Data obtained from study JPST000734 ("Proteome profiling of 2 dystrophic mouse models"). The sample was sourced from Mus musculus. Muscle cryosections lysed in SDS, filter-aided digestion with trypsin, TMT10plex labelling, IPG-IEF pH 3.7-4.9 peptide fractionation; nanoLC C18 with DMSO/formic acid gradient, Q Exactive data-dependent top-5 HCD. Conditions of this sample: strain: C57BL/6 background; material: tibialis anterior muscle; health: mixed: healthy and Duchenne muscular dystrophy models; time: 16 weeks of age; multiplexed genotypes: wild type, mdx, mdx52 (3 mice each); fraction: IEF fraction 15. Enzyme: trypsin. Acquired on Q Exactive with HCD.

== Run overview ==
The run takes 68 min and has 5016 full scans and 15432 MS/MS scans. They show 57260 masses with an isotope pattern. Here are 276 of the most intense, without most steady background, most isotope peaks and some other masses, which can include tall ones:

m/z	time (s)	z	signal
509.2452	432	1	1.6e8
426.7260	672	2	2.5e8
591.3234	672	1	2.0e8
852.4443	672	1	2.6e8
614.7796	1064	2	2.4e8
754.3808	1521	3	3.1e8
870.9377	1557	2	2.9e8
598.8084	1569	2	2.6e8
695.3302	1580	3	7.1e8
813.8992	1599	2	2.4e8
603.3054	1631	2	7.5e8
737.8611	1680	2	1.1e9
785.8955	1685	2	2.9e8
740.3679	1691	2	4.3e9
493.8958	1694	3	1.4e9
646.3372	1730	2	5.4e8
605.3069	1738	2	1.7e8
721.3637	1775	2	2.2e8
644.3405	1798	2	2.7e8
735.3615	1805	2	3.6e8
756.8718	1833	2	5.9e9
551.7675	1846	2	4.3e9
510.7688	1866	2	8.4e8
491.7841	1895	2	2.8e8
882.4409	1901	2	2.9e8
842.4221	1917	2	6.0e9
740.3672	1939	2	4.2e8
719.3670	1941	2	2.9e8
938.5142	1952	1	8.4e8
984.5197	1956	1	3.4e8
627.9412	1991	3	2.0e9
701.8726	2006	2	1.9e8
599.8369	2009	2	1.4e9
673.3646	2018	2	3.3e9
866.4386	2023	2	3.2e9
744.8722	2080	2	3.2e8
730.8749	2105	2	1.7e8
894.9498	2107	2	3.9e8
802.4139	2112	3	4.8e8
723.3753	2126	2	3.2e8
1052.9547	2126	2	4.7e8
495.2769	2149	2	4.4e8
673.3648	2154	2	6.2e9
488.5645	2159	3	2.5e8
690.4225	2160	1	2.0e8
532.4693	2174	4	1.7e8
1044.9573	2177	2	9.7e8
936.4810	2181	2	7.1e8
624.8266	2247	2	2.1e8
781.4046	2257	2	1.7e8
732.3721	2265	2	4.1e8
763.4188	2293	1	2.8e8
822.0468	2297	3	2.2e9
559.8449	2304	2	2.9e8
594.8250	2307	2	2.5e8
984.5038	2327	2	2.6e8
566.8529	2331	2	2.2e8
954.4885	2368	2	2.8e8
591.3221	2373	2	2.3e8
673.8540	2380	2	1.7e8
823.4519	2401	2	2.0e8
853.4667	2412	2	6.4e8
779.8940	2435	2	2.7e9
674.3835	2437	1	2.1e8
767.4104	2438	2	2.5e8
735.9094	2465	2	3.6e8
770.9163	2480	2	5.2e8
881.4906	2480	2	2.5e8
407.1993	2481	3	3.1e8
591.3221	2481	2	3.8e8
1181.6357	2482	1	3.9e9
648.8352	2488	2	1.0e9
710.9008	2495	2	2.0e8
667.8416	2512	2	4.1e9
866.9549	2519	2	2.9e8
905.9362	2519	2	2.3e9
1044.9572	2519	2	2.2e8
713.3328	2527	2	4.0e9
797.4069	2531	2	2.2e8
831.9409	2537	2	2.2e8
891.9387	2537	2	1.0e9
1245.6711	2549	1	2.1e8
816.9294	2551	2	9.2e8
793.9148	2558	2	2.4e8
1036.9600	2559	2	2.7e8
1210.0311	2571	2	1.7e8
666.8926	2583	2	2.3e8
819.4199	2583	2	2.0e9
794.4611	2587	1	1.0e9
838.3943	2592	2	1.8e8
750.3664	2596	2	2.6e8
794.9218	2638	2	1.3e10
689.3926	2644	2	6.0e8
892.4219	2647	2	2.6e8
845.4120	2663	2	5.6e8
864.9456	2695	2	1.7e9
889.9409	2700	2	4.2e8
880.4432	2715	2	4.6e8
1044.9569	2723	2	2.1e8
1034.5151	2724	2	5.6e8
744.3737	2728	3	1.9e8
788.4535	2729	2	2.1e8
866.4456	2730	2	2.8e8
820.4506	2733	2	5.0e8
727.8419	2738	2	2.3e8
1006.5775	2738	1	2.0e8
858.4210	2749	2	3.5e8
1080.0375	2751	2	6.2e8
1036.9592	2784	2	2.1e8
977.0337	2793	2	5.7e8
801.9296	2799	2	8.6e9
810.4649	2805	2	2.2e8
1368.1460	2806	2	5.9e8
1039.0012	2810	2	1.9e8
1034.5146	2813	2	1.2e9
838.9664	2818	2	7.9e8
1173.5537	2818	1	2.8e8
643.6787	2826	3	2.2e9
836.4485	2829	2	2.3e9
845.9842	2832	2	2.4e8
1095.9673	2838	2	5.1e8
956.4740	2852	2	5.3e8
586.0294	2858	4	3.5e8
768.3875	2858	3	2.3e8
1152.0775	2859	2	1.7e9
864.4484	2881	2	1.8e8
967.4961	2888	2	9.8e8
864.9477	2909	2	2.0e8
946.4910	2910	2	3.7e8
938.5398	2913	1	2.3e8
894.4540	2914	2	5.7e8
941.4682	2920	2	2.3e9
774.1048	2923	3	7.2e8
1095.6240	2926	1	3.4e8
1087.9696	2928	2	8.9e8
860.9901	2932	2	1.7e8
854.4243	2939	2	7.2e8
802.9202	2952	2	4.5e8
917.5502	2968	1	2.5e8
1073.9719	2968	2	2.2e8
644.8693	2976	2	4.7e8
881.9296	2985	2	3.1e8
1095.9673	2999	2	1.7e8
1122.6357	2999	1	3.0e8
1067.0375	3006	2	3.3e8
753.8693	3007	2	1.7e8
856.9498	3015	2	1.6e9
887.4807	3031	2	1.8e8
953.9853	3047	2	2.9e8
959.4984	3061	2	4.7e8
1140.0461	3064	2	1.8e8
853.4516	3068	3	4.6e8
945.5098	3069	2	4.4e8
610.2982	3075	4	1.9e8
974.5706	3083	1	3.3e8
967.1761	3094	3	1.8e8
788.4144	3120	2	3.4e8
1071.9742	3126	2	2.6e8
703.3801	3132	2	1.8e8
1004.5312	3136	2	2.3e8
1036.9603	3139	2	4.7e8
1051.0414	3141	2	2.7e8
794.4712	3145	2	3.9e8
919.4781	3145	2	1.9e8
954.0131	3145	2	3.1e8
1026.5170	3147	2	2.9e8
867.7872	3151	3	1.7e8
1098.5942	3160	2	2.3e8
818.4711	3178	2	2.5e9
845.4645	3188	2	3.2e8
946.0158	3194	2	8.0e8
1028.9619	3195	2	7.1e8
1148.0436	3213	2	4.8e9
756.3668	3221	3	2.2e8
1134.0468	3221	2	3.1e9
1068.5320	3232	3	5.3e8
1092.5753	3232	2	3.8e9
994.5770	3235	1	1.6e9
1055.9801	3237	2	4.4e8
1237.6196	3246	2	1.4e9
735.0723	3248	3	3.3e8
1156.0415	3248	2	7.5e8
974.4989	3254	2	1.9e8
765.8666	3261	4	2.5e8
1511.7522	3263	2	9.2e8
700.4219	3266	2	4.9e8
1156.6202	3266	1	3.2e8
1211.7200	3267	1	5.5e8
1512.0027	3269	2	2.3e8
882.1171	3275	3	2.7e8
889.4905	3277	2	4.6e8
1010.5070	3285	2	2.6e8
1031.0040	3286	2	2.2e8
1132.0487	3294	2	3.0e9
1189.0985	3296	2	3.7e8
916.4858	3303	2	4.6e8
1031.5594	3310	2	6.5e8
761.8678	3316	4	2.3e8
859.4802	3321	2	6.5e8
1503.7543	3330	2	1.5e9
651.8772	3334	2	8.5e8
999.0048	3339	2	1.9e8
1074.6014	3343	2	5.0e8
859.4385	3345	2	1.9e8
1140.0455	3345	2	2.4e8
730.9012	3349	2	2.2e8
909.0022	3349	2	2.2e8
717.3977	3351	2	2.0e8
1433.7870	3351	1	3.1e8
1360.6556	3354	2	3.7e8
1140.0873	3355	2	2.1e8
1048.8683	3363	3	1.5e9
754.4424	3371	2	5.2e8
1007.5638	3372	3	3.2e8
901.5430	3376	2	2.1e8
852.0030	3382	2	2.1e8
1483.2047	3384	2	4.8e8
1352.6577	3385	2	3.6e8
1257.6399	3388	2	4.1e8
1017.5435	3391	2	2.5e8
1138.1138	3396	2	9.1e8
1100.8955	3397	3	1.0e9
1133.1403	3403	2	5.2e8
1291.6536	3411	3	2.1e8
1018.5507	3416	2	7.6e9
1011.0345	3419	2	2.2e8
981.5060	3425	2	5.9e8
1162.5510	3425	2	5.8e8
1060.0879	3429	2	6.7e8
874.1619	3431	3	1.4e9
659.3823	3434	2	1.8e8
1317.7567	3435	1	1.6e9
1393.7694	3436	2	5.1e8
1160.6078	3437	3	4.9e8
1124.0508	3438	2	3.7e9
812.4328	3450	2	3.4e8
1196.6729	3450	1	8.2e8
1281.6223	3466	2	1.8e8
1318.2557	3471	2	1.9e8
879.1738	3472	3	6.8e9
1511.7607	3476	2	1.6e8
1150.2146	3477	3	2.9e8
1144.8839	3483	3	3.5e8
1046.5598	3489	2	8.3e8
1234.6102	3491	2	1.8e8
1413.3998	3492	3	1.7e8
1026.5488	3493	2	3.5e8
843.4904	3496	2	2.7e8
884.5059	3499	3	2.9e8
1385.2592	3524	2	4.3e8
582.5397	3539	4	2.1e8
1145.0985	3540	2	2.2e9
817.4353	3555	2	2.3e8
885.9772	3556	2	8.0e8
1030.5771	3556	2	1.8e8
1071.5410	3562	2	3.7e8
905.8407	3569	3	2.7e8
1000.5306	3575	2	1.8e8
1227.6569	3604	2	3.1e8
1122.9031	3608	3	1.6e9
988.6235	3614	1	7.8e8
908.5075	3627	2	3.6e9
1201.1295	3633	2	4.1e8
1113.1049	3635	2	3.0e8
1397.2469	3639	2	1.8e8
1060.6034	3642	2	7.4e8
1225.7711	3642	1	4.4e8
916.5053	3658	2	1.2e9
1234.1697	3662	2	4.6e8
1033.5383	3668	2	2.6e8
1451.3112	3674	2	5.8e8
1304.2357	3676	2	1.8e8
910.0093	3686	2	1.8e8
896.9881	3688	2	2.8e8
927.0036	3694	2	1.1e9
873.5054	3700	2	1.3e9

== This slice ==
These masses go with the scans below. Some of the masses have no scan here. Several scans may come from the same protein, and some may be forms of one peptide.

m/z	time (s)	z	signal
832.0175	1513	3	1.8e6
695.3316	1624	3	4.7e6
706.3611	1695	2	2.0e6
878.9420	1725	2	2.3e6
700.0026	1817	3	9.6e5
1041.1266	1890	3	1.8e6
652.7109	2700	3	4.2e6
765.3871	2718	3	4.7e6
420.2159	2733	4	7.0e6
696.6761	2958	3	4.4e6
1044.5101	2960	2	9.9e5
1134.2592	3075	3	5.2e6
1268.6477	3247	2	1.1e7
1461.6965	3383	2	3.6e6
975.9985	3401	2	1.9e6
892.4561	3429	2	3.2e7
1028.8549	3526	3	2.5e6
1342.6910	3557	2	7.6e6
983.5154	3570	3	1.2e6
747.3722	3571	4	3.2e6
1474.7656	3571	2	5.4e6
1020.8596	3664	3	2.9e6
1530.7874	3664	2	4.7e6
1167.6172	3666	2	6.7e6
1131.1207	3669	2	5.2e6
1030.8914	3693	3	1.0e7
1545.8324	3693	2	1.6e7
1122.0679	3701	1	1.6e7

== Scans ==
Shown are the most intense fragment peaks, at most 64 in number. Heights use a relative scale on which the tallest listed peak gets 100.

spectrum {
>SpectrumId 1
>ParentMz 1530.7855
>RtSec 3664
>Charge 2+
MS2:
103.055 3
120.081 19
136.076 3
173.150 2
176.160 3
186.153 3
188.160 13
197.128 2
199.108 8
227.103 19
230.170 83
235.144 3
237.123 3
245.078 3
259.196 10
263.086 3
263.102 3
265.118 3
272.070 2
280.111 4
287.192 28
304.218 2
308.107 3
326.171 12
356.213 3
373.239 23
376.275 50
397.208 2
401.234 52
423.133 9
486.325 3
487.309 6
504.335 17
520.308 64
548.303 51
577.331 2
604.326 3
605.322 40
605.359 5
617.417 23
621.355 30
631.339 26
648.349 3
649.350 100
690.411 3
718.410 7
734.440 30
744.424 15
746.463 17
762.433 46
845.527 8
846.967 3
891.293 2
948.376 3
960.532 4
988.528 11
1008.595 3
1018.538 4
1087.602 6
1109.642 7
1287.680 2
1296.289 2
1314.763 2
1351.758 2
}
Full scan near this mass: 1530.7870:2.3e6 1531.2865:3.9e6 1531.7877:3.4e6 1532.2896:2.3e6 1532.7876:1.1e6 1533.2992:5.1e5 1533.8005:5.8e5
First choice: (tmt)-GNFTLPEVAEC(cam)FDEITYVELQK(tmt)
Conf.: 99%
Identified fragments: 376.275 [y1] | 504.335 [y2] | 617.417 [y3] | 746.463 [y4] | 845.527 [y5] | 1008.595 [y6] | 1109.642 [y7] | 1351.758 [y9] | 287.192 [b1] | 401.234 [b2] | 548.303 [b3] | 649.350 [b4] | 762.433 [b5] | 988.528 [b7] | 1087.602 [b8] | 1287.680 [b10] | 486.325 [y2-H2O] | 487.309 [y2-NH3] | 631.339 [b4-H2O] | 744.424 [b5-H2O] | 259.196 [a1] | 373.239 [a2] | 520.308 [a3] | 621.355 [a4] | 734.440 [a5] | 960.532 [a7] | 199.108 [internal PE-CO] | 227.103 [internal PE] | 237.123 [internal TY-CO] | 245.078 [internal DE] | 263.102 [internal FD] | 265.118 [internal TY] | 280.111 [internal C(cam)F-CO] | 308.107 [internal C(cam)F] | 326.171 [internal PEV] | 397.208 [internal PEVA] | 423.133 [internal C(cam)FD] | 120.081 [immonium F] | 136.076 [immonium Y] | 230.170 [whole tag]

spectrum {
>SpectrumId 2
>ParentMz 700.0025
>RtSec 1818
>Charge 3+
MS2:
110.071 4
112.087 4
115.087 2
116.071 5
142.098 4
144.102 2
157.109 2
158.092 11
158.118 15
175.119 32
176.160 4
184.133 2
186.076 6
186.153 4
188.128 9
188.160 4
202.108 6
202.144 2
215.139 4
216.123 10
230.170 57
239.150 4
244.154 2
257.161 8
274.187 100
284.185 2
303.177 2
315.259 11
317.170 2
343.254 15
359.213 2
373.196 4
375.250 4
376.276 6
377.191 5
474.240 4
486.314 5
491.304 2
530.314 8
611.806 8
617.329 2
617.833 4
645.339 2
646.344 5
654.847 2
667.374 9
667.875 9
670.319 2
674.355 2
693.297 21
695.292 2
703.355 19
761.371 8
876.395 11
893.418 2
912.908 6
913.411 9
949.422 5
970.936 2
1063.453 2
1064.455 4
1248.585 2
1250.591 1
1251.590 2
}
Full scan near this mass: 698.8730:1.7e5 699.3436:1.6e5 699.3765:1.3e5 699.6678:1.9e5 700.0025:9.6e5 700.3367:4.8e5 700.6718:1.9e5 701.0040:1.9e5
First choice: (tmt)-IE(me)C(cam)DDK(tmt)GDGSC(cam)DVR
Conf.: 90%
Identified fragments: 175.119 [y1] | 274.187 [y2] | 693.297 [y6] | 611.806 [y9++] | 343.254 [b1] | 486.314 [b2] | 646.344 [b3] | 761.371 [b4] | 876.395 [b5] | 617.329 [b6++] | 703.355 [b8++] | 912.908 [b12++] | 157.109 [y1-H2O] | 158.092 [y1-NH3] | 257.161 [y2-NH3] | 315.259 [a1] | 530.314 [internal DK(tmt)G] | 645.339 [internal DDK(tmt)G] | 112.087 [immonium R-NH3] | 230.170 [whole tag] | 913.411 [b12++ M+1]

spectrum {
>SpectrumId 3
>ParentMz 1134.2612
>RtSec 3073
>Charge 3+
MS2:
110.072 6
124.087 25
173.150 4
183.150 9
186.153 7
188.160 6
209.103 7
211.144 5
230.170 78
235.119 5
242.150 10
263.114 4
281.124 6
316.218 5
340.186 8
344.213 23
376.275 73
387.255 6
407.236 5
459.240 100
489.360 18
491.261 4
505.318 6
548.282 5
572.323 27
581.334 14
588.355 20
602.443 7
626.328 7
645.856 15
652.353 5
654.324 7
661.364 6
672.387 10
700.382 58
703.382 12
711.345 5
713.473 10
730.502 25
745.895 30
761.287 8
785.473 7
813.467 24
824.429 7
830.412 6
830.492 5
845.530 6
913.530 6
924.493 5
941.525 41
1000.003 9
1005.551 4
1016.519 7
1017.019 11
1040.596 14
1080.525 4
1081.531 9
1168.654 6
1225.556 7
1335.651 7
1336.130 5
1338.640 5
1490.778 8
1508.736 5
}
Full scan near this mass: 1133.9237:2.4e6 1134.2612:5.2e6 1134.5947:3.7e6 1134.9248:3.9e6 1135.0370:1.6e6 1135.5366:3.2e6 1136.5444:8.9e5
First choice: (tmt)-NDLQLQVQAEADGLADAEERC(cam)DQLIK(tmt)
Conf.: 90%
Identified fragments: 376.275 [y1] | 489.360 [y2] | 602.443 [y3] | 730.502 [y4] | 845.530 [y5] | 1005.551 [y6] | 581.334 [y7++] | 645.856 [y8++] | 1490.778 [y10] | 745.895 [y10++] | 1017.019 [y16++] | 1081.531 [y17++] | 344.213 [b1] | 459.240 [b2] | 572.323 [b3] | 700.382 [b4] | 813.467 [b5] | 941.525 [b6] | 1040.596 [b7] | 1168.654 [b8] | 1336.130 [b22++] | 713.473 [y4-NH3] | 830.412 [y12-NH3++] | 924.493 [b6-NH3] | 316.218 [a1] | 672.387 [a4] | 785.473 [a5] | 913.530 [a6] | 242.150 [internal LQ] | 230.170 [whole tag]

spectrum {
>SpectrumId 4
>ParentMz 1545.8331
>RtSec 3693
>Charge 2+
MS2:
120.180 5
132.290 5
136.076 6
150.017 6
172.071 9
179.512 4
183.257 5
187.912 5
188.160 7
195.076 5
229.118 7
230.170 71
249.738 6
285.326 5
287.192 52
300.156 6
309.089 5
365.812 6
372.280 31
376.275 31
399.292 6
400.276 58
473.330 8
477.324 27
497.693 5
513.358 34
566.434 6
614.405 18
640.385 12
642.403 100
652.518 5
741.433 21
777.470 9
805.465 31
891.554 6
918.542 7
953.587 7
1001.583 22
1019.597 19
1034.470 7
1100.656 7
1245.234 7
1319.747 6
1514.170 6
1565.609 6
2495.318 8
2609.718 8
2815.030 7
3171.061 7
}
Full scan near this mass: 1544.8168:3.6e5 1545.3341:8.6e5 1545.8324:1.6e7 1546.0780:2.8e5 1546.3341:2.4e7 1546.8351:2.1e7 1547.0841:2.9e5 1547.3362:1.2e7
First choice: (tmt)-GILEYLTVAEVVETM(ox)EDLVTYTK(tmt)
Conf.: 99%
Identified fragments: 376.275 [y1] | 477.324 [y2] | 640.385 [y3] | 741.433 [y4] | 953.587 [y6] | 287.192 [b1] | 400.276 [b2] | 513.358 [b3] | 642.403 [b4] | 805.465 [b5] | 918.542 [b6] | 1019.597 [b7] | 1001.583 [b7-H2O] | 1100.656 [b8-H2O] | 372.280 [a2] | 614.405 [a4] | 777.470 [a5] | 229.118 [internal EV] | 300.156 [internal VAE] | 136.076 [immonium Y] | 230.170 [whole tag]

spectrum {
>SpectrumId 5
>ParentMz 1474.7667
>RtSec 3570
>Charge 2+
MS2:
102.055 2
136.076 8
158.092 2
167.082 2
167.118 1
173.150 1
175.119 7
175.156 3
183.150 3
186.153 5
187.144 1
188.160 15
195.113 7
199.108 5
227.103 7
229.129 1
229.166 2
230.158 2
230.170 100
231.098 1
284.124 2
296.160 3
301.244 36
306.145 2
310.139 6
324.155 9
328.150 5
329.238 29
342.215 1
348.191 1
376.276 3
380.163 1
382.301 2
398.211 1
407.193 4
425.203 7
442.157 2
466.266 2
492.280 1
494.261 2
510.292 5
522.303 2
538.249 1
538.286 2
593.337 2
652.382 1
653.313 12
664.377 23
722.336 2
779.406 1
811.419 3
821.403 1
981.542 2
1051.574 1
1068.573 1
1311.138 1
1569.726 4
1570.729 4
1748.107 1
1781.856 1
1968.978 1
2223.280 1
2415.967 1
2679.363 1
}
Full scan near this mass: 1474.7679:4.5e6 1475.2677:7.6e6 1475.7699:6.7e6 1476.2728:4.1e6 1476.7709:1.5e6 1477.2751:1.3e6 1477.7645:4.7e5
First choice: (tmt)-VPPETIDSVIVGNVMQSSSDAAYLAR
Conf.: 90%
Identified fragments: 175.119 [y1] | 522.303 [y4] | 593.337 [y5] | 664.377 [y6] | 779.406 [y7] | 1569.726 [y15] | 1781.856 [y17] | 329.238 [b1] | 652.382 [b4] | 981.542 [b7] | 1068.573 [b8] | 158.092 [y1-NH3] | 229.129 [y2-NH3] | 342.215 [y3-NH3] | 301.244 [a1] | 306.145 [internal AAY] | 310.139 [internal PET-H2O] | 324.155 [internal PPE] | 328.150 [internal PET] | 348.191 [internal AYL] | 425.203 [internal PPET] | 538.286 [internal PPETI] | 653.313 [internal PPETID] | 102.055 [immonium E] | 136.076 [immonium Y] | 230.170 [whole tag] | 1570.729 [y15 M+1]

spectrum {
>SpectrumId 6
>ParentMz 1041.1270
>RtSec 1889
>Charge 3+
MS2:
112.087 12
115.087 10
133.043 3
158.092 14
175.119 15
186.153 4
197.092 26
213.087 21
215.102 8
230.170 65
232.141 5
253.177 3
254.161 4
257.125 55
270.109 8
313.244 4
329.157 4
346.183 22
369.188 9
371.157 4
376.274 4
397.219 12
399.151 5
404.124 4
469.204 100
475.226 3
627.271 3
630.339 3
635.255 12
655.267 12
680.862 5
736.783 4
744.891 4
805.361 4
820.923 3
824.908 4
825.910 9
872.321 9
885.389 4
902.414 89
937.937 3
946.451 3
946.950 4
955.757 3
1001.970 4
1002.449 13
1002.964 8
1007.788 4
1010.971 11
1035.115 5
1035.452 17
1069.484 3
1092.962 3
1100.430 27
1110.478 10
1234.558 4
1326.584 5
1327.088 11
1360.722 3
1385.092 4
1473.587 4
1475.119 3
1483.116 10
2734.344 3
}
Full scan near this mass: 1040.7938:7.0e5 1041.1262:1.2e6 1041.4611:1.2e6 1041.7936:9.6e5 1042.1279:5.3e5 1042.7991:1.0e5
First choice: (tmt)-RPDGEGC(cam)IDENEC(cam)QTK(succ)PGIC(cam)ENGR as its M+1 isotope
Conf.: 40%
Identified fragments: 175.119 [y1] | 232.141 [y2] | 346.183 [y3] | 475.226 [y4] | 635.255 [y5] | 805.361 [y7] | 902.414 [y8] | 158.092 [y1-NH3] | 329.157 [y3-NH3] | 885.389 [y8-NH3] | 1234.558 [b19-H2O++] | 1035.115 [p-NH3+++] | 270.109 [internal PDG] | 399.151 [internal PDGE] | 404.124 [internal NEC(cam)] | 112.087 [immonium R-NH3] | 133.043 [immonium C(cam)] | 230.170 [whole tag] | 1035.452 [p-NH3+++ M+1]

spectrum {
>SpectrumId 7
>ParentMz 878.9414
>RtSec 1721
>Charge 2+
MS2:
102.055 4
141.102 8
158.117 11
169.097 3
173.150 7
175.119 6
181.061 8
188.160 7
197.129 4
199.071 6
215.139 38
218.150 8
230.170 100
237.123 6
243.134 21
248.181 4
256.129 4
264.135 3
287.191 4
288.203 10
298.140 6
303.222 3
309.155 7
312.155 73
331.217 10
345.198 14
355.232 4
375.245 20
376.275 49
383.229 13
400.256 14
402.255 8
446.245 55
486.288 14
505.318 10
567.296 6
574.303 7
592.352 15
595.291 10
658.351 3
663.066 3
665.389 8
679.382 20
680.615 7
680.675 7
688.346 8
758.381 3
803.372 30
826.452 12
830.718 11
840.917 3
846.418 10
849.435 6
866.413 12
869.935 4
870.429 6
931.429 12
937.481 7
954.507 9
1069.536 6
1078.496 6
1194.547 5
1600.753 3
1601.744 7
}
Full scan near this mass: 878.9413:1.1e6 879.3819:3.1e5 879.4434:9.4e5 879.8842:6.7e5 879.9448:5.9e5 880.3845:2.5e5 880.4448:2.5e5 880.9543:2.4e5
First choice: (tmt)-TDQNDQFSSEK(tmt)
Conf.: 99%
Identified fragments: 376.275 [y1] | 505.318 [y2] | 592.352 [y3] | 679.382 [y4] | 826.452 [y5] | 954.507 [y6] | 1069.536 [y7] | 331.217 [b1] | 446.245 [b2] | 574.303 [b3] | 688.346 [b4] | 803.372 [b5] | 931.429 [b6] | 1078.496 [b7] | 937.481 [y6-NH3] | 303.222 [a1] | 869.935 [p-H2O++] | 870.429 [p-NH3++] | 102.055 [immonium E] | 230.170 [whole tag]

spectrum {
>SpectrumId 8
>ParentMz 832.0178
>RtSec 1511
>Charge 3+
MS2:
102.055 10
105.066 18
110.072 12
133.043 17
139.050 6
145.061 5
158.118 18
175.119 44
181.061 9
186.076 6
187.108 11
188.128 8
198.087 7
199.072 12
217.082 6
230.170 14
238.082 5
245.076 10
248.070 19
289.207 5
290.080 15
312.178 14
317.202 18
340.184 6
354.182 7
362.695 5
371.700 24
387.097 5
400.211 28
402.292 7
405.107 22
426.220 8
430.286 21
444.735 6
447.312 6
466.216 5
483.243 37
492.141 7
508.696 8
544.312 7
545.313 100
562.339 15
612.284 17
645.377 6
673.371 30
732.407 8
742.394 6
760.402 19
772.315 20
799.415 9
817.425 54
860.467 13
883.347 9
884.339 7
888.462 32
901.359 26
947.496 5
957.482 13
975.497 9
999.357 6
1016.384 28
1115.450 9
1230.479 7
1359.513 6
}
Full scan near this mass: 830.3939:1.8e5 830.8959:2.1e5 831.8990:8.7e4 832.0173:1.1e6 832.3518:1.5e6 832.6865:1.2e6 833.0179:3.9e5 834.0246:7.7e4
First choice: (tmt)-SLDQSGASC(cam)EDVDEC(cam)EGNHR
Conf.: 99%
Identified fragments: 175.119 [y1] | 312.178 [y2] | 426.220 [y3] | 483.243 [y4] | 612.284 [y5] | 772.315 [y6] | 901.359 [y7] | 1016.384 [y8] | 508.696 [y8++] | 1115.450 [y9] | 1230.479 [y10] | 1359.513 [y11] | 317.202 [b1] | 430.286 [b2] | 545.313 [b3] | 673.371 [b4] | 760.402 [b5] | 817.425 [b6] | 888.462 [b7] | 975.497 [b8] | 466.216 [y4-NH3] | 883.347 [y7-H2O] | 884.339 [y7-NH3] | 999.357 [y8-NH3] | 742.394 [b5-H2O] | 799.415 [b6-H2O] | 957.482 [b8-H2O] | 289.207 [a1] | 402.292 [a2] | 645.377 [a4] | 732.407 [a5] | 860.467 [a7] | 947.496 [a8] | 145.061 [internal SG] | 217.082 [internal ED-CO] | 245.076 [internal ED] | 248.070 [internal SC(cam)] | 290.080 [internal C(cam)E] | 387.097 [internal C(cam)ED-H2O] | 405.107 [internal C(cam)ED] | 492.141 [internal SC(cam)ED] | 102.055 [immonium E] | 110.072 [immonium H] | 133.043 [immonium C(cam)] | 230.170 [whole tag]

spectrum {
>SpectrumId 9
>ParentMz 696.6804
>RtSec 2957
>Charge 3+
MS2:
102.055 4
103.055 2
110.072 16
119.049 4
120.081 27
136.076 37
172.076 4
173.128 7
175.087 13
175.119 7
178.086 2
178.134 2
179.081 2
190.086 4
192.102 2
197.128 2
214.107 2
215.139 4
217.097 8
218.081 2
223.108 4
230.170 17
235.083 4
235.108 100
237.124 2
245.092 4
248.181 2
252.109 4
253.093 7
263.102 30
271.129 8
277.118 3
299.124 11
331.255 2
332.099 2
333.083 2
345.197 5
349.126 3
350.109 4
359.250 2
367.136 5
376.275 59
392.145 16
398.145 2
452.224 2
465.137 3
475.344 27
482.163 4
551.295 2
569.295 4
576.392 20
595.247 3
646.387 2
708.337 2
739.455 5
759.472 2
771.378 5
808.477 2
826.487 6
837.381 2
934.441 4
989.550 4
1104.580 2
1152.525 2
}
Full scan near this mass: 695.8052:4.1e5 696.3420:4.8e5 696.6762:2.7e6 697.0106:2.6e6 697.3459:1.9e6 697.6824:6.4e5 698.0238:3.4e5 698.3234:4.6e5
First choice: DFEIIDNHDYSYTVK(tmt)
Conf.: 90%
Identified fragments: 376.275 [y1] | 475.344 [y2] | 576.392 [y3] | 739.455 [y4] | 826.487 [y5] | 989.550 [y6] | 1104.580 [y7] | 263.102 [b2] | 392.145 [b3] | 359.250 [y1-NH3] | 808.477 [y5-H2O] | 245.092 [b2-H2O] | 235.108 [a2] | 252.109 [internal NH] | 253.093 [internal HD] | 277.118 [internal FE] | 367.136 [internal DNH] | 482.163 [internal DNHD] | 102.055 [immonium E] | 110.072 [immonium H] | 120.081 [immonium F] | 136.076 [immonium Y] | 230.170 [whole tag]

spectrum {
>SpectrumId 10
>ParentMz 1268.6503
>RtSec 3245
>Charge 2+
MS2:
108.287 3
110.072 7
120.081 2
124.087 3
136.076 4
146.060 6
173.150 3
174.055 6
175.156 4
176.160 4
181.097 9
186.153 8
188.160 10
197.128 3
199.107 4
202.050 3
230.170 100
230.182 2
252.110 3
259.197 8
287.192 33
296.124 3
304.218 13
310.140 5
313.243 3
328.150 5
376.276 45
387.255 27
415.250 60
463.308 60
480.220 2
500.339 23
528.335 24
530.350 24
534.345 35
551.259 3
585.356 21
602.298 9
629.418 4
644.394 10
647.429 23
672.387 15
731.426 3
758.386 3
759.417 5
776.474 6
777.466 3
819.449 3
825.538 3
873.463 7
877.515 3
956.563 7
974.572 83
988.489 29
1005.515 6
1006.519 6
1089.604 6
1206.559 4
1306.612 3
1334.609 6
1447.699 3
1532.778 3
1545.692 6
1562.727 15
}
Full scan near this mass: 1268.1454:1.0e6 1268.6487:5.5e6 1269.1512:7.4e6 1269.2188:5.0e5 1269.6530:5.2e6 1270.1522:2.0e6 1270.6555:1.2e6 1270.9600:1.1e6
First choice: (tmt)-GQLGSSNDW(diox)QLDPTELASK(tmt)
Conf.: 90%
Identified fragments: 376.276 [y1] | 463.308 [y2] | 534.345 [y3] | 647.429 [y4] | 776.474 [y5] | 877.515 [y6] | 974.572 [y7] | 1089.604 [y8] | 287.192 [b1] | 415.250 [b2] | 528.335 [b3] | 585.356 [b4] | 672.387 [b5] | 759.417 [b6] | 873.463 [b7] | 988.489 [b8] | 1206.559 [b9] | 1334.609 [b10] | 1447.699 [b11] | 1562.727 [b12] | 629.418 [y4-H2O] | 956.563 [y7-H2O] | 1545.692 [b12-NH3] | 259.197 [a1] | 387.255 [a2] | 500.339 [a3] | 644.394 [a5] | 731.426 [a6] | 181.097 [internal PT-H2O] | 199.107 [internal PT] | 310.140 [internal PTE-H2O] | 328.150 [internal PTE] | 230.170 [whole tag]

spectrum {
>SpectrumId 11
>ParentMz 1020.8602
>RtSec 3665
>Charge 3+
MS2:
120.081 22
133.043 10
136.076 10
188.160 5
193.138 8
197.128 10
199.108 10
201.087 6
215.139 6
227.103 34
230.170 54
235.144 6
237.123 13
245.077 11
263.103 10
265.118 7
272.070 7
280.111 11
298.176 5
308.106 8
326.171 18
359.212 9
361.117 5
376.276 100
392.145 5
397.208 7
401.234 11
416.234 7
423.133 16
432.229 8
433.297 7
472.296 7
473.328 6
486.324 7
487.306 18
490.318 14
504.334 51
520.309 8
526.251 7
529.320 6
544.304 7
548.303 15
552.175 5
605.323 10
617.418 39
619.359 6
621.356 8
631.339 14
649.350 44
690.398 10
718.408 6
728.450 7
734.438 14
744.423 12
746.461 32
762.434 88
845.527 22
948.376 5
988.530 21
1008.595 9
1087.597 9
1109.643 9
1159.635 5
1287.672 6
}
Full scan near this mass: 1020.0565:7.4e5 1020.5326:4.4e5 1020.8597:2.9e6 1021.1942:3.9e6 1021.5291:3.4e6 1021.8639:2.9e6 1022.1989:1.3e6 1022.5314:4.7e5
The same neutral mass as scan 1, in a different charge state and at about the same time. The peaks in common include scan 1's b10, y1, y2, y3, y4, y5, y6 and y7.
First choice: (tmt)-GNFTLPEVAEC(cam)FDEITYVELQK(tmt)
Conf.: 99%
Identified fragments: 376.276 [y1] | 504.334 [y2] | 617.418 [y3] | 746.461 [y4] | 845.527 [y5] | 1008.595 [y6] | 1109.643 [y7] | 401.234 [b2] | 548.303 [b3] | 649.350 [b4] | 762.434 [b5] | 988.530 [b7] | 1087.597 [b8] | 1287.672 [b10] | 486.324 [y2-H2O] | 487.306 [y2-NH3] | 728.450 [y4-H2O] | 631.339 [b4-H2O] | 744.423 [b5-H2O] | 520.309 [a3] | 621.356 [a4] | 734.438 [a5] | 197.128 [internal TL-H2O] | 199.108 [internal PE-CO] | 201.087 [internal AE] | 215.139 [internal TL] | 227.103 [internal PE] | 237.123 [internal TY-CO] | 245.077 [internal DE] | 263.103 [internal FD] | 265.118 [internal TY] | 280.111 [internal C(cam)F-CO] | 308.106 [internal C(cam)F] | 326.171 [internal PEV] | 361.117 [internal AEC(cam)] | 392.145 [internal FDE] | 397.208 [internal PEVA] | 423.133 [internal C(cam)FD] | 526.251 [internal PEVAE] | 552.175 [internal EC(cam)FD] | 120.081 [immonium F] | 133.043 [immonium C(cam)] | 136.076 [immonium Y] | 230.170 [whole tag]

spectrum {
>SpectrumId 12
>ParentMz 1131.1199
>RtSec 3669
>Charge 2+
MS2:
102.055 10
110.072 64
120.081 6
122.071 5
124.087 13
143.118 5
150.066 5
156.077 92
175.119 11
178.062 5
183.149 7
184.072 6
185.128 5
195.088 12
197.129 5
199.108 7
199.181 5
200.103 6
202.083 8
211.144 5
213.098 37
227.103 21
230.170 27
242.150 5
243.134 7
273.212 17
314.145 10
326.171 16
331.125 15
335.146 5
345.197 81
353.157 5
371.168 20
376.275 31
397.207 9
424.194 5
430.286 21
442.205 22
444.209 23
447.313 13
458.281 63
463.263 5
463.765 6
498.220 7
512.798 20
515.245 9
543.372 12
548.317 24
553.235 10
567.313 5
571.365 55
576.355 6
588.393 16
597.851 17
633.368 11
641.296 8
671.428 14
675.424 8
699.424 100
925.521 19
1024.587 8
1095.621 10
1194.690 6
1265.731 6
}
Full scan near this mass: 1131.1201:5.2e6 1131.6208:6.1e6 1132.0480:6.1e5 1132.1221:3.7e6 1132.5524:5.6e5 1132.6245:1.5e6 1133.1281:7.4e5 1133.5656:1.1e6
First choice: (tmt)-DLLQPEVAVALLEAQAGTGH
Conf.: 99%
Identified fragments: 156.077 [y1] | 213.098 [y2] | 314.145 [y3] | 371.168 [y4] | 442.205 [y5] | 641.296 [y7] | 345.197 [b1] | 458.281 [b2] | 571.365 [b3] | 699.424 [b4] | 925.521 [b6] | 1024.587 [b7] | 1095.621 [b8] | 1194.690 [b9] | 1265.731 [b10] | 195.088 [y2-H2O] | 353.157 [y4-H2O] | 424.194 [y5-H2O] | 553.235 [y6-NH3] | 430.286 [a2] | 543.372 [a3] | 671.428 [a4] | 185.128 [internal AL] | 199.108 [internal PE-CO] | 200.103 [internal AQ] | 227.103 [internal PE] | 242.150 [internal LQ] | 243.134 [internal LE] | 326.171 [internal PEV] | 397.207 [internal PEVA] | 567.313 [internal PEVAVA] | 102.055 [immonium E] | 110.072 [immonium H] | 230.170 [whole tag]

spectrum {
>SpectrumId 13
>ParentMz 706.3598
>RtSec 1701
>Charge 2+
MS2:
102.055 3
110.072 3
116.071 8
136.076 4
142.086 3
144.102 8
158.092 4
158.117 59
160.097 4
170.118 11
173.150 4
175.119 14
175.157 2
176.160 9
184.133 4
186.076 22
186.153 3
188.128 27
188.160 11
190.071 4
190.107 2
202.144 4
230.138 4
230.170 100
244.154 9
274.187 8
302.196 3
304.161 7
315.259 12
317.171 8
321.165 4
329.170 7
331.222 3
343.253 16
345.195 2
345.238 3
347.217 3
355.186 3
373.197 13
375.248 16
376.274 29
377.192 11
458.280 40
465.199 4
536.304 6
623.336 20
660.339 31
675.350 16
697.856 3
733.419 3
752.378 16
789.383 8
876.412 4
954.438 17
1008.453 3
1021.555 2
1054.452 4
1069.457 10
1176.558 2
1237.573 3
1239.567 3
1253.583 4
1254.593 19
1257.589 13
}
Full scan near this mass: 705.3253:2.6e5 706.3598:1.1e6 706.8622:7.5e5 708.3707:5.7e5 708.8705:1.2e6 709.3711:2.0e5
First choice: (tmt)-LDSDESC(cam)K(tmt)
Conf.: 99%
Identified fragments: 376.274 [y1] | 536.304 [y2] | 623.336 [y3] | 752.378 [y4] | 954.438 [y6] | 1069.457 [y7] | 343.253 [b1] | 458.280 [b2] | 660.339 [b4] | 789.383 [b5] | 876.412 [b6] | 315.259 [a1] | 102.055 [immonium E] | 230.170 [whole tag]

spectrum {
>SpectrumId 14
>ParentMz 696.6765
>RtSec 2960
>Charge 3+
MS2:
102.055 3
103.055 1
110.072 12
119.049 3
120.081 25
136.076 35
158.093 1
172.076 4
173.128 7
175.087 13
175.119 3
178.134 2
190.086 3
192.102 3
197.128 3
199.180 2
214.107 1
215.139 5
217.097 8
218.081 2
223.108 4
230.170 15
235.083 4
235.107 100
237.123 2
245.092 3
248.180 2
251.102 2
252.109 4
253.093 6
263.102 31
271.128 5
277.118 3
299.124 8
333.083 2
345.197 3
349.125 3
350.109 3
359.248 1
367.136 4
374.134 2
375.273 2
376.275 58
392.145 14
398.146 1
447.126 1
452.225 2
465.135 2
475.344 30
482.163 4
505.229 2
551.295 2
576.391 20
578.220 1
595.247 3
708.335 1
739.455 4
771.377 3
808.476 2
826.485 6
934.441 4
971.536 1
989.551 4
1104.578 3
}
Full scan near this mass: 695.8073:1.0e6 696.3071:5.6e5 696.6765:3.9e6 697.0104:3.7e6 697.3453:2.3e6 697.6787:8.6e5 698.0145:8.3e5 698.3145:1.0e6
Same precursor as scan 9 and at about the same time. The peaks in common include scan 9's b3, y1, y2, y3, y4, y5, y6 and y7.
First choice: DFEIIDNHDYSYTVK(tmt)
Conf.: 99%
Identified fragments: 376.275 [y1] | 475.344 [y2] | 576.391 [y3] | 739.455 [y4] | 826.485 [y5] | 989.551 [y6] | 1104.578 [y7] | 263.102 [b2] | 392.145 [b3] | 505.229 [b4] | 359.248 [y1-NH3] | 808.476 [y5-H2O] | 971.536 [y6-H2O] | 245.092 [b2-H2O] | 374.134 [b3-H2O] | 235.107 [a2] | 223.108 [internal YS-CO] | 251.102 [internal YS] | 252.109 [internal NH] | 253.093 [internal HD] | 277.118 [internal FE] | 367.136 [internal DNH] | 482.163 [internal DNHD] | 102.055 [immonium E] | 110.072 [immonium H] | 120.081 [immonium F] | 136.076 [immonium Y] | 230.170 [whole tag]

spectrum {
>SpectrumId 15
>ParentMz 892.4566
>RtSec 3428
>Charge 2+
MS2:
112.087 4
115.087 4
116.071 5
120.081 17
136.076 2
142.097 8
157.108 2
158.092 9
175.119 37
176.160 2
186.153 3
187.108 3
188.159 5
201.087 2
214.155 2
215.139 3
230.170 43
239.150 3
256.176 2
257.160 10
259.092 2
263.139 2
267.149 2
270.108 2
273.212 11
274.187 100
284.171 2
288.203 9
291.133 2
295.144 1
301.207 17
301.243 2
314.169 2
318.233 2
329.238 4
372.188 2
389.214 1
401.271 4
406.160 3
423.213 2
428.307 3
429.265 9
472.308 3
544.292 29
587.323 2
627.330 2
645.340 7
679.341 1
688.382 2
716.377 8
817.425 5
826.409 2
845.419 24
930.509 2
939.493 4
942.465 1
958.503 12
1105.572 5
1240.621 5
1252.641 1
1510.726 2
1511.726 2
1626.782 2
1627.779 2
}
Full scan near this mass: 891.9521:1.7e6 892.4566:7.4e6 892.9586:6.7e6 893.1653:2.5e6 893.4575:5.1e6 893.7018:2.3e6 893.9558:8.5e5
First choice: (tmt)-AQDTAELFFE(me)DVR
Conf.: 90%
Identified fragments: 175.119 [y1] | 274.187 [y2] | 389.214 [y3] | 679.341 [y5] | 826.409 [y6] | 939.493 [y7] | 1240.621 [y10] | 301.207 [b1] | 429.265 [b2] | 544.292 [b3] | 645.340 [b4] | 716.377 [b5] | 845.419 [b6] | 958.503 [b7] | 1105.572 [b8] | 1252.641 [b9] | 1510.726 [b11] | 157.108 [y1-H2O] | 158.092 [y1-NH3] | 256.176 [y2-H2O] | 257.160 [y2-NH3] | 372.188 [y3-NH3] | 627.330 [b4-H2O] | 273.212 [a1] | 401.271 [a2] | 688.382 [a5] | 817.425 [a6] | 930.509 [a7] | 201.087 [internal AE] | 259.092 [internal E(me)D] | 263.139 [internal FE(me)-CO] | 267.149 [internal FF-CO] | 291.133 [internal FE(me)] | 295.144 [internal FF] | 314.169 [internal AEL] | 406.160 [internal FE(me)D] | 112.087 [immonium R-NH3] | 120.081 [immonium F] | 230.170 [whole tag] | 1511.726 [b11 M+1]

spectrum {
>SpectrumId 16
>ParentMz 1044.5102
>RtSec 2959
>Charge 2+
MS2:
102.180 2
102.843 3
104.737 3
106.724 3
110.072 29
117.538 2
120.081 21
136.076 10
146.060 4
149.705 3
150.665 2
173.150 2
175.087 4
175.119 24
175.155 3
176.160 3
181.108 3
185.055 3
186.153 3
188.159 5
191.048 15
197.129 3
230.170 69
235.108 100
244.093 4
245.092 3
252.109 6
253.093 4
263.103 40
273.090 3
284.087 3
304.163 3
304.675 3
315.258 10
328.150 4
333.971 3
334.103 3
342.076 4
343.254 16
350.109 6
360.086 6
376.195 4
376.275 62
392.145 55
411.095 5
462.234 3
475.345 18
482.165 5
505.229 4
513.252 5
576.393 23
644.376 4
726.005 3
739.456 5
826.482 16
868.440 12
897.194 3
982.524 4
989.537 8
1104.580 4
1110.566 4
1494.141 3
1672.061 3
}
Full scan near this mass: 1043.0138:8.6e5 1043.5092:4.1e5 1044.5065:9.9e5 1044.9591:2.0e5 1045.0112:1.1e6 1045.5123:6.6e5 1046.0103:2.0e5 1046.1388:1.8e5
The same neutral mass as scan 14, in a different charge state and at about the same time. Recurring here: scan 14's b3, b4, y1, y2, y3, y4, y5 and y7.
First choice: DFEIIDNHDYSYTVK(tmt)
Conf.: 99%
Identified fragments: 376.275 [y1] | 475.345 [y2] | 576.393 [y3] | 739.456 [y4] | 826.482 [y5] | 1104.580 [y7] | 263.103 [b2] | 392.145 [b3] | 505.229 [b4] | 245.092 [b2-H2O] | 235.108 [a2] | 252.109 [internal NH] | 253.093 [internal HD] | 482.165 [internal DNHD] | 110.072 [immonium H] | 120.081 [immonium F] | 136.076 [immonium Y] | 230.170 [whole tag]

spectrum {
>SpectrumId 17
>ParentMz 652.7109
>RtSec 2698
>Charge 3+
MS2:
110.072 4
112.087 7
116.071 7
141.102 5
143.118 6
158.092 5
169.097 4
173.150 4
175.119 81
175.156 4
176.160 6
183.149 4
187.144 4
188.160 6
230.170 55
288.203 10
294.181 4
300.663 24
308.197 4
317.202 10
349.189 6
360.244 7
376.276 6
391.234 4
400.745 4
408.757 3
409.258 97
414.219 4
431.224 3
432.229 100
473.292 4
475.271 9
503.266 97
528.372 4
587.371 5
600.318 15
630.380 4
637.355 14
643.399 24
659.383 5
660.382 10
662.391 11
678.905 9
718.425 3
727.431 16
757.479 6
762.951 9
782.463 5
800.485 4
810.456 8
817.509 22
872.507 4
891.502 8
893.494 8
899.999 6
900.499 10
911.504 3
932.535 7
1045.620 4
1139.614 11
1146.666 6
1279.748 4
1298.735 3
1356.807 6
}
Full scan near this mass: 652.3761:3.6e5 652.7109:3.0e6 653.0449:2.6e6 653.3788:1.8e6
First choice: (tmt)-SDAPPLTLDGIK(tmt)DR
Conf.: 99%
Identified fragments: 175.119 [y1] | 817.509 [y5] | 409.258 [y5++] | 932.535 [y6] | 1045.620 [y7] | 1146.666 [y8] | 630.380 [y9++] | 1356.807 [y10] | 678.905 [y10++] | 727.431 [y11++] | 762.951 [y12++] | 317.202 [b1] | 432.229 [b2] | 503.266 [b3] | 600.318 [b4] | 810.456 [b6] | 911.504 [b7] | 1139.614 [b9] | 891.502 [b13++] | 158.092 [y1-NH3] | 800.485 [y5-NH3] | 400.745 [y5-NH3++] | 718.425 [y11-H2O++] | 414.219 [b2-H2O] | 893.494 [b7-H2O] | 475.271 [a3] | 782.463 [a6] | 141.102 [internal AP-CO] | 169.097 [internal AP] | 308.197 [internal PPL] | 473.292 [internal K(tmt)D] | 528.372 [internal GIK(tmt)] | 637.355 [internal PPLTLD] | 643.399 [internal DGIK(tmt)] | 112.087 [immonium R-NH3] | 230.170 [whole tag]

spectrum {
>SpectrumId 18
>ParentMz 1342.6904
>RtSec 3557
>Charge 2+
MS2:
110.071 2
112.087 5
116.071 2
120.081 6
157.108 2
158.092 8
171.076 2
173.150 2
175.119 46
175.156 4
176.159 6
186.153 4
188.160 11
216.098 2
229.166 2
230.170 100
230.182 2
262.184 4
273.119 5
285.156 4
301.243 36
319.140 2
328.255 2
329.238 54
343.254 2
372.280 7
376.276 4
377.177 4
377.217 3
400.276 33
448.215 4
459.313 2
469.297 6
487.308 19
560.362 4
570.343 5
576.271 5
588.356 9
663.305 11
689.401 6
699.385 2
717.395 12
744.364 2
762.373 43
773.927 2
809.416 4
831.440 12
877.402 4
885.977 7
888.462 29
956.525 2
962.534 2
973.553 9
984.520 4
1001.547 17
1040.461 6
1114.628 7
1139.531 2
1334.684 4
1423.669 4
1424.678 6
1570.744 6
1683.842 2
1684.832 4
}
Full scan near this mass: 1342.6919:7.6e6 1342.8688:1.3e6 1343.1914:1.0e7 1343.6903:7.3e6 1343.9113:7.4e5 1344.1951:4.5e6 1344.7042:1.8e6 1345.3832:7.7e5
First choice: (tmt)-VASTENGIIFGNIVYDVSGAASDR
Conf.: 99%
Identified fragments: 175.119 [y1] | 377.177 [y3] | 448.215 [y4] | 576.271 [y6] | 663.305 [y7] | 762.373 [y8] | 877.402 [y9] | 1040.461 [y10] | 1139.531 [y11] | 1423.669 [y14] | 1570.744 [y15] | 1683.842 [y16] | 329.238 [b1] | 400.276 [b2] | 487.308 [b3] | 588.356 [b4] | 717.395 [b5] | 831.440 [b6] | 888.462 [b7] | 1001.547 [b8] | 1114.628 [b9] | 157.108 [y1-H2O] | 158.092 [y1-NH3] | 273.119 [y2-NH3] | 744.364 [y8-H2O] | 469.297 [b3-H2O] | 570.343 [b4-H2O] | 699.385 [b5-H2O] | 984.520 [b8-NH3] | 301.243 [a1] | 372.280 [a2] | 459.313 [a3] | 560.362 [a4] | 689.401 [a5] | 973.553 [a8] | 216.098 [internal SGA] | 285.156 [internal NGI] | 319.140 [internal FGN] | 112.087 [immonium R-NH3] | 120.081 [immonium F] | 230.170 [whole tag] | 1424.678 [y14 M+1]

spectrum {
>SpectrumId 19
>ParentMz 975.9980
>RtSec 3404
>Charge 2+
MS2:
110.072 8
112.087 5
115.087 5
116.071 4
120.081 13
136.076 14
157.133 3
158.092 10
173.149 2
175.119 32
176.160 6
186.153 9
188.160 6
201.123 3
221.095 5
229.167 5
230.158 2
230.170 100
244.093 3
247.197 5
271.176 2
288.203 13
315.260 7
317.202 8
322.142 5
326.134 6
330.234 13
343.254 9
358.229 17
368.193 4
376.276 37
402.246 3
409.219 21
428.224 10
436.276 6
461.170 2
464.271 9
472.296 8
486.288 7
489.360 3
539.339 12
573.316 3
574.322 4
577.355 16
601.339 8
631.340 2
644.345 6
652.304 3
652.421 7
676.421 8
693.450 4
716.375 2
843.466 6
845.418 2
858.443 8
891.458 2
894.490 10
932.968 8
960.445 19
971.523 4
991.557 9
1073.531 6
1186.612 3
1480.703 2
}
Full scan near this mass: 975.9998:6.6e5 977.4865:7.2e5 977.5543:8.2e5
First choice: (tmt)-QQSE(me)EDLLLQDFSR
Conf.: 80%
Other possibilities: (tmt)-QQSEE(me)DLLLQDFSR (prob. 10%)
Identified fragments (first sequence): 175.119 [y1] | 409.219 [y3] | 652.304 [y5] | 991.557 [y8] | 358.229 [b1] | 486.288 [b2] | 573.316 [b3] | 716.375 [b4] | 845.418 [b5] | 960.445 [b6] | 1073.531 [b7] | 1186.612 [b8] | 158.092 [y1-NH3] | 330.234 [a1] | 112.087 [immonium R-NH3] | 120.081 [immonium F] | 230.170 [whole tag]

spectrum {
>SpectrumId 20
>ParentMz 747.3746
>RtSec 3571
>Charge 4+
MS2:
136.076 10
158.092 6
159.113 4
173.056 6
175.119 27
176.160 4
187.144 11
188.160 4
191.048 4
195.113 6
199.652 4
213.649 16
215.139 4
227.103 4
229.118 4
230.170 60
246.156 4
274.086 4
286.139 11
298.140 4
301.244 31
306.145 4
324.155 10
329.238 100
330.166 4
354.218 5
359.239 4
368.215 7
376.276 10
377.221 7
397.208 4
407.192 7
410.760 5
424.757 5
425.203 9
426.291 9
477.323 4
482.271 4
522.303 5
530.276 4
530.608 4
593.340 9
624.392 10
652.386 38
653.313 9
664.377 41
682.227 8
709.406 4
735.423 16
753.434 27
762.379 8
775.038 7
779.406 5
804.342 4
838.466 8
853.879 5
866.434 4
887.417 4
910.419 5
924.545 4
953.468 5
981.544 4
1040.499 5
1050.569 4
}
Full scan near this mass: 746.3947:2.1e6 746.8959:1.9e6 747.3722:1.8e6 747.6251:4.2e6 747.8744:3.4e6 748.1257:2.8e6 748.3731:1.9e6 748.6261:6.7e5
First choice: unidentified

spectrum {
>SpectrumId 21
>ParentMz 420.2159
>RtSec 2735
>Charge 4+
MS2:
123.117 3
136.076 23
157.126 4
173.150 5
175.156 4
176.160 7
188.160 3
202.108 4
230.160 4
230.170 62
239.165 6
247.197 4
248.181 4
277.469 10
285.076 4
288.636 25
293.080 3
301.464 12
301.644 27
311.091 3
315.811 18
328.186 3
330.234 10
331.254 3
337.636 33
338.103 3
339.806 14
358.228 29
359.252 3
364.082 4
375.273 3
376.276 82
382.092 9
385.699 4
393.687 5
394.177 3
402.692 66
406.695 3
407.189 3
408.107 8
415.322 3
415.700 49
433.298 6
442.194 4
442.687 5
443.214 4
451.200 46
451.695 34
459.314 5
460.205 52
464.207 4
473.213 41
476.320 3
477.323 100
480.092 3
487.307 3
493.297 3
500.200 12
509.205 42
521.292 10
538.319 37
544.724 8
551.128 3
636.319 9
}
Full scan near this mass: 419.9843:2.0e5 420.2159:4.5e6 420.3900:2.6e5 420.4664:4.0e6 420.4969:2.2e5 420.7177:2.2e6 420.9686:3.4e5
First choice: (tmt)-QYDIDDAITK(tmt) with a calcium ion in place of two protons (+37.947 Da) (unlocalised)
Conf.: 40%
Identified fragments: 376.276 [y1] | 477.323 [y2] | 239.165 [y2++] | 358.228 [b1] | 521.292 [b2] | 359.252 [y1-NH3] | 459.314 [y2-H2O] | 230.160 [y2-H2O++] | 330.234 [a1] | 493.297 [a2] | 382.092 [internal D(ca)ID] | 136.076 [immonium Y] | 230.170 [whole tag]

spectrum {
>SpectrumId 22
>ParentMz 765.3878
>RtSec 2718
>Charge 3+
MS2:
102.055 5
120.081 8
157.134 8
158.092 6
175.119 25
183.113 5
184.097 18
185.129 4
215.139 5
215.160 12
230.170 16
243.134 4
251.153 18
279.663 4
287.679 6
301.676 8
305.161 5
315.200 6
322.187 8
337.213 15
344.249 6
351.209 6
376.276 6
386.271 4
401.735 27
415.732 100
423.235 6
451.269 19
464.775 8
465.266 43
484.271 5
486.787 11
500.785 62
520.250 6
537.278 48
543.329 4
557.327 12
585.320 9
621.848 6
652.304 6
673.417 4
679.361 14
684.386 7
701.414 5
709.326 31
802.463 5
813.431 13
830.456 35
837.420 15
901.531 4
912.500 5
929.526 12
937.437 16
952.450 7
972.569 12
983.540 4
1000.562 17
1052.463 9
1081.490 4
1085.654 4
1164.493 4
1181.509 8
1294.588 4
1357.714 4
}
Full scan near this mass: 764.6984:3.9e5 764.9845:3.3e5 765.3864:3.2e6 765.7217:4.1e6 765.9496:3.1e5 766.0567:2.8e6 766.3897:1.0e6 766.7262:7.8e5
First choice: (tmt)-RDTVEVALEDK(succ)GDNTFR
Conf.: 90%
Identified fragments: 175.119 [y1] | 322.187 [y2] | 423.235 [y3] | 537.278 [y4] | 652.304 [y5] | 709.326 [y6] | 937.437 [y7] | 1052.463 [y8] | 1181.509 [y9] | 1294.588 [y10] | 386.271 [b1] | 251.153 [b2++] | 301.676 [b3++] | 701.414 [b4] | 351.209 [b4++] | 830.456 [b5] | 415.732 [b5++] | 929.526 [b6] | 465.266 [b6++] | 1000.562 [b7] | 500.785 [b7++] | 557.327 [b8++] | 621.848 [b9++] | 1357.714 [b10] | 679.361 [b10++] | 158.092 [y1-NH3] | 305.161 [y2-NH3] | 520.250 [y4-NH3] | 484.271 [b2-NH3] | 585.320 [b3-NH3] | 684.386 [b4-NH3] | 813.431 [b5-NH3] | 912.500 [b6-NH3] | 983.540 [b7-NH3] | 673.417 [a4] | 802.463 [a5] | 901.531 [a6] | 972.569 [a7] | 157.134 [internal AL-CO] | 185.129 [internal AL] | 215.139 [internal LE-CO] | 243.134 [internal LE] | 102.055 [immonium E] | 120.081 [immonium F] | 230.170 [whole tag]

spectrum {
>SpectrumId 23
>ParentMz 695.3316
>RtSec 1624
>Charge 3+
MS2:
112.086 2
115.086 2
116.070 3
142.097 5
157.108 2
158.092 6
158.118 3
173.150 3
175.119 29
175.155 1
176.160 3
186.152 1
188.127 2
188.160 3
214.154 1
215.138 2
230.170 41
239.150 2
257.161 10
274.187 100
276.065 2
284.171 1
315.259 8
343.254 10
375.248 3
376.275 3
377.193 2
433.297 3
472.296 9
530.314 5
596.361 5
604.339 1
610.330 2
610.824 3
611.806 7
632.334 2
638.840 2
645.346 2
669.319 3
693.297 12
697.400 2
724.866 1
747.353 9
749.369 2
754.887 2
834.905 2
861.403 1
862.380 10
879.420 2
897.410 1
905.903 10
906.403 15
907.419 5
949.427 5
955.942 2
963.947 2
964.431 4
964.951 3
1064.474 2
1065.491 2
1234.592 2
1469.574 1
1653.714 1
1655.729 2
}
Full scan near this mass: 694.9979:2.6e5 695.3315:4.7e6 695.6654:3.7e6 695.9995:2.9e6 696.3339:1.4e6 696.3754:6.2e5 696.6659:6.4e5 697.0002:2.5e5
Compared with scan 2, this peptide measures about 14.01 Da lighter. Shared peaks include that scan's b1, y1, y2, y6 and y9++. Shifted by that mass, divided by the ion's charge: scan 2's b2 to 472.296, b4 to 747.353, b5 to 862.380, b12++ to 905.903.
First choice: (tmt)-IEC(cam)DDK(tmt)GDGSC(cam)DVR
Conf.: 99%
Identified fragments: 175.119 [y1] | 274.187 [y2] | 693.297 [y6] | 611.806 [y9++] | 669.319 [y10++] | 343.254 [b1] | 472.296 [b2] | 747.353 [b4] | 862.380 [b5] | 905.903 [b12++] | 157.108 [y1-H2O] | 158.092 [y1-NH3] | 257.161 [y2-NH3] | 315.259 [a1] | 276.065 [internal C(cam)D] | 530.314 [internal DK(tmt)G] | 112.086 [immonium R-NH3] | 230.170 [whole tag] | 906.403 [b12++ M+1]

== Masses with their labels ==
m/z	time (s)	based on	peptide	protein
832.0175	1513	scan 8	(tmt)-SLDQSGASC(cam)EDVDEC(cam)EGNHR	Fbn1
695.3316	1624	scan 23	(tmt)-IEC(cam)DDK(tmt)GDGSC(cam)DVR	Flnc (or a close relative)
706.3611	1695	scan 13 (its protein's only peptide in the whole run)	(tmt)-LDSDESC(cam)K(tmt)	Dstyk (rests on one peptide)
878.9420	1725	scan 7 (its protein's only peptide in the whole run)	(tmt)-TDQNDQFSSEK(tmt)	Mylk4 (rests on one peptide)
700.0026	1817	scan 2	(tmt)-IE(me)C(cam)DDK(tmt)GDGSC(cam)DVR	Flnc (or a close relative)
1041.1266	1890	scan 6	(tmt)-RPDGEGC(cam)IDENEC(cam)QTK(succ)PGIC(cam)ENGR as its M+1 isotope (only a guess)	Fbn1, if the peptide is right
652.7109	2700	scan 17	(tmt)-SDAPPLTLDGIK(tmt)DR	Ndufab1
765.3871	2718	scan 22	(tmt)-RDTVEVALEDK(succ)GDNTFR	Flnc
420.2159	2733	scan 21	(tmt)-QYDIDDAITK(tmt) and a calcium ion in place of two protons (+37.947 Da), position not fixed by the fragments (only a guess)	Plec, if the peptide is right
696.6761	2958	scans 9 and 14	DFEIIDNHDYSYTVK(tmt)	Flnc
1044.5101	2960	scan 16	DFEIIDNHDYSYTVK(tmt)	Flnc
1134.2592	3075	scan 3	(tmt)-NDLQLQVQAEADGLADAEERC(cam)DQLIK(tmt)	Myh4
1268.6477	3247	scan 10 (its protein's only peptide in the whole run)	(tmt)-GQLGSSNDW(diox)QLDPTELASK(tmt)	Kyat1 (rests on one peptide)
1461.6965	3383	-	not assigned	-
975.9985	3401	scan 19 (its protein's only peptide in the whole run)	(tmt)-QQSE(me)EDLLLQDFSR (site uncertain)	Ssr3 (rests on one peptide)
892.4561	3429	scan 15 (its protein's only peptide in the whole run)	(tmt)-AQDTAELFFE(me)DVR	Acadl (rests on one peptide)
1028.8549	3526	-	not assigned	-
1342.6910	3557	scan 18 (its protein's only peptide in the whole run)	(tmt)-VASTENGIIFGNIVYDVSGAASDR	Copb1 (rests on one peptide)
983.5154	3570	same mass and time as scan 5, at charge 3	(tmt)-VPPETIDSVIVGNVMQSSSDAAYLAR	Acaa2
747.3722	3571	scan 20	not assigned	-
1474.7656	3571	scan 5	(tmt)-VPPETIDSVIVGNVMQSSSDAAYLAR	Acaa2
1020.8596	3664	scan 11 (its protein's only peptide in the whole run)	(tmt)-GNFTLPEVAEC(cam)FDEITYVELQK(tmt)	Hnrnpu (rests on one peptide)
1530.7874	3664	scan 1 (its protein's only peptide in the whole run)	(tmt)-GNFTLPEVAEC(cam)FDEITYVELQK(tmt)	Hnrnpu (rests on one peptide)
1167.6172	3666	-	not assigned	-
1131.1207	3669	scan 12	(tmt)-DLLQPEVAVALLEAQAGTGH	Plec
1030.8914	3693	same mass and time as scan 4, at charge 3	(tmt)-GILEYLTVAEVVETM(ox)EDLVTYTK(tmt)	Vcl
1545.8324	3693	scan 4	(tmt)-GILEYLTVAEVVETM(ox)EDLVTYTK(tmt)	Vcl
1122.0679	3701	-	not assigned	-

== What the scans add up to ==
- Scans 2, 9, 14, 16, 22 and 23: 3 peptides of Filamin-C (Flnc, Q8VHX6). These scans cover residues 422-438, 617-630 and 918-932 of its 2726 residues. 1 of the peptides could also come from a close relative.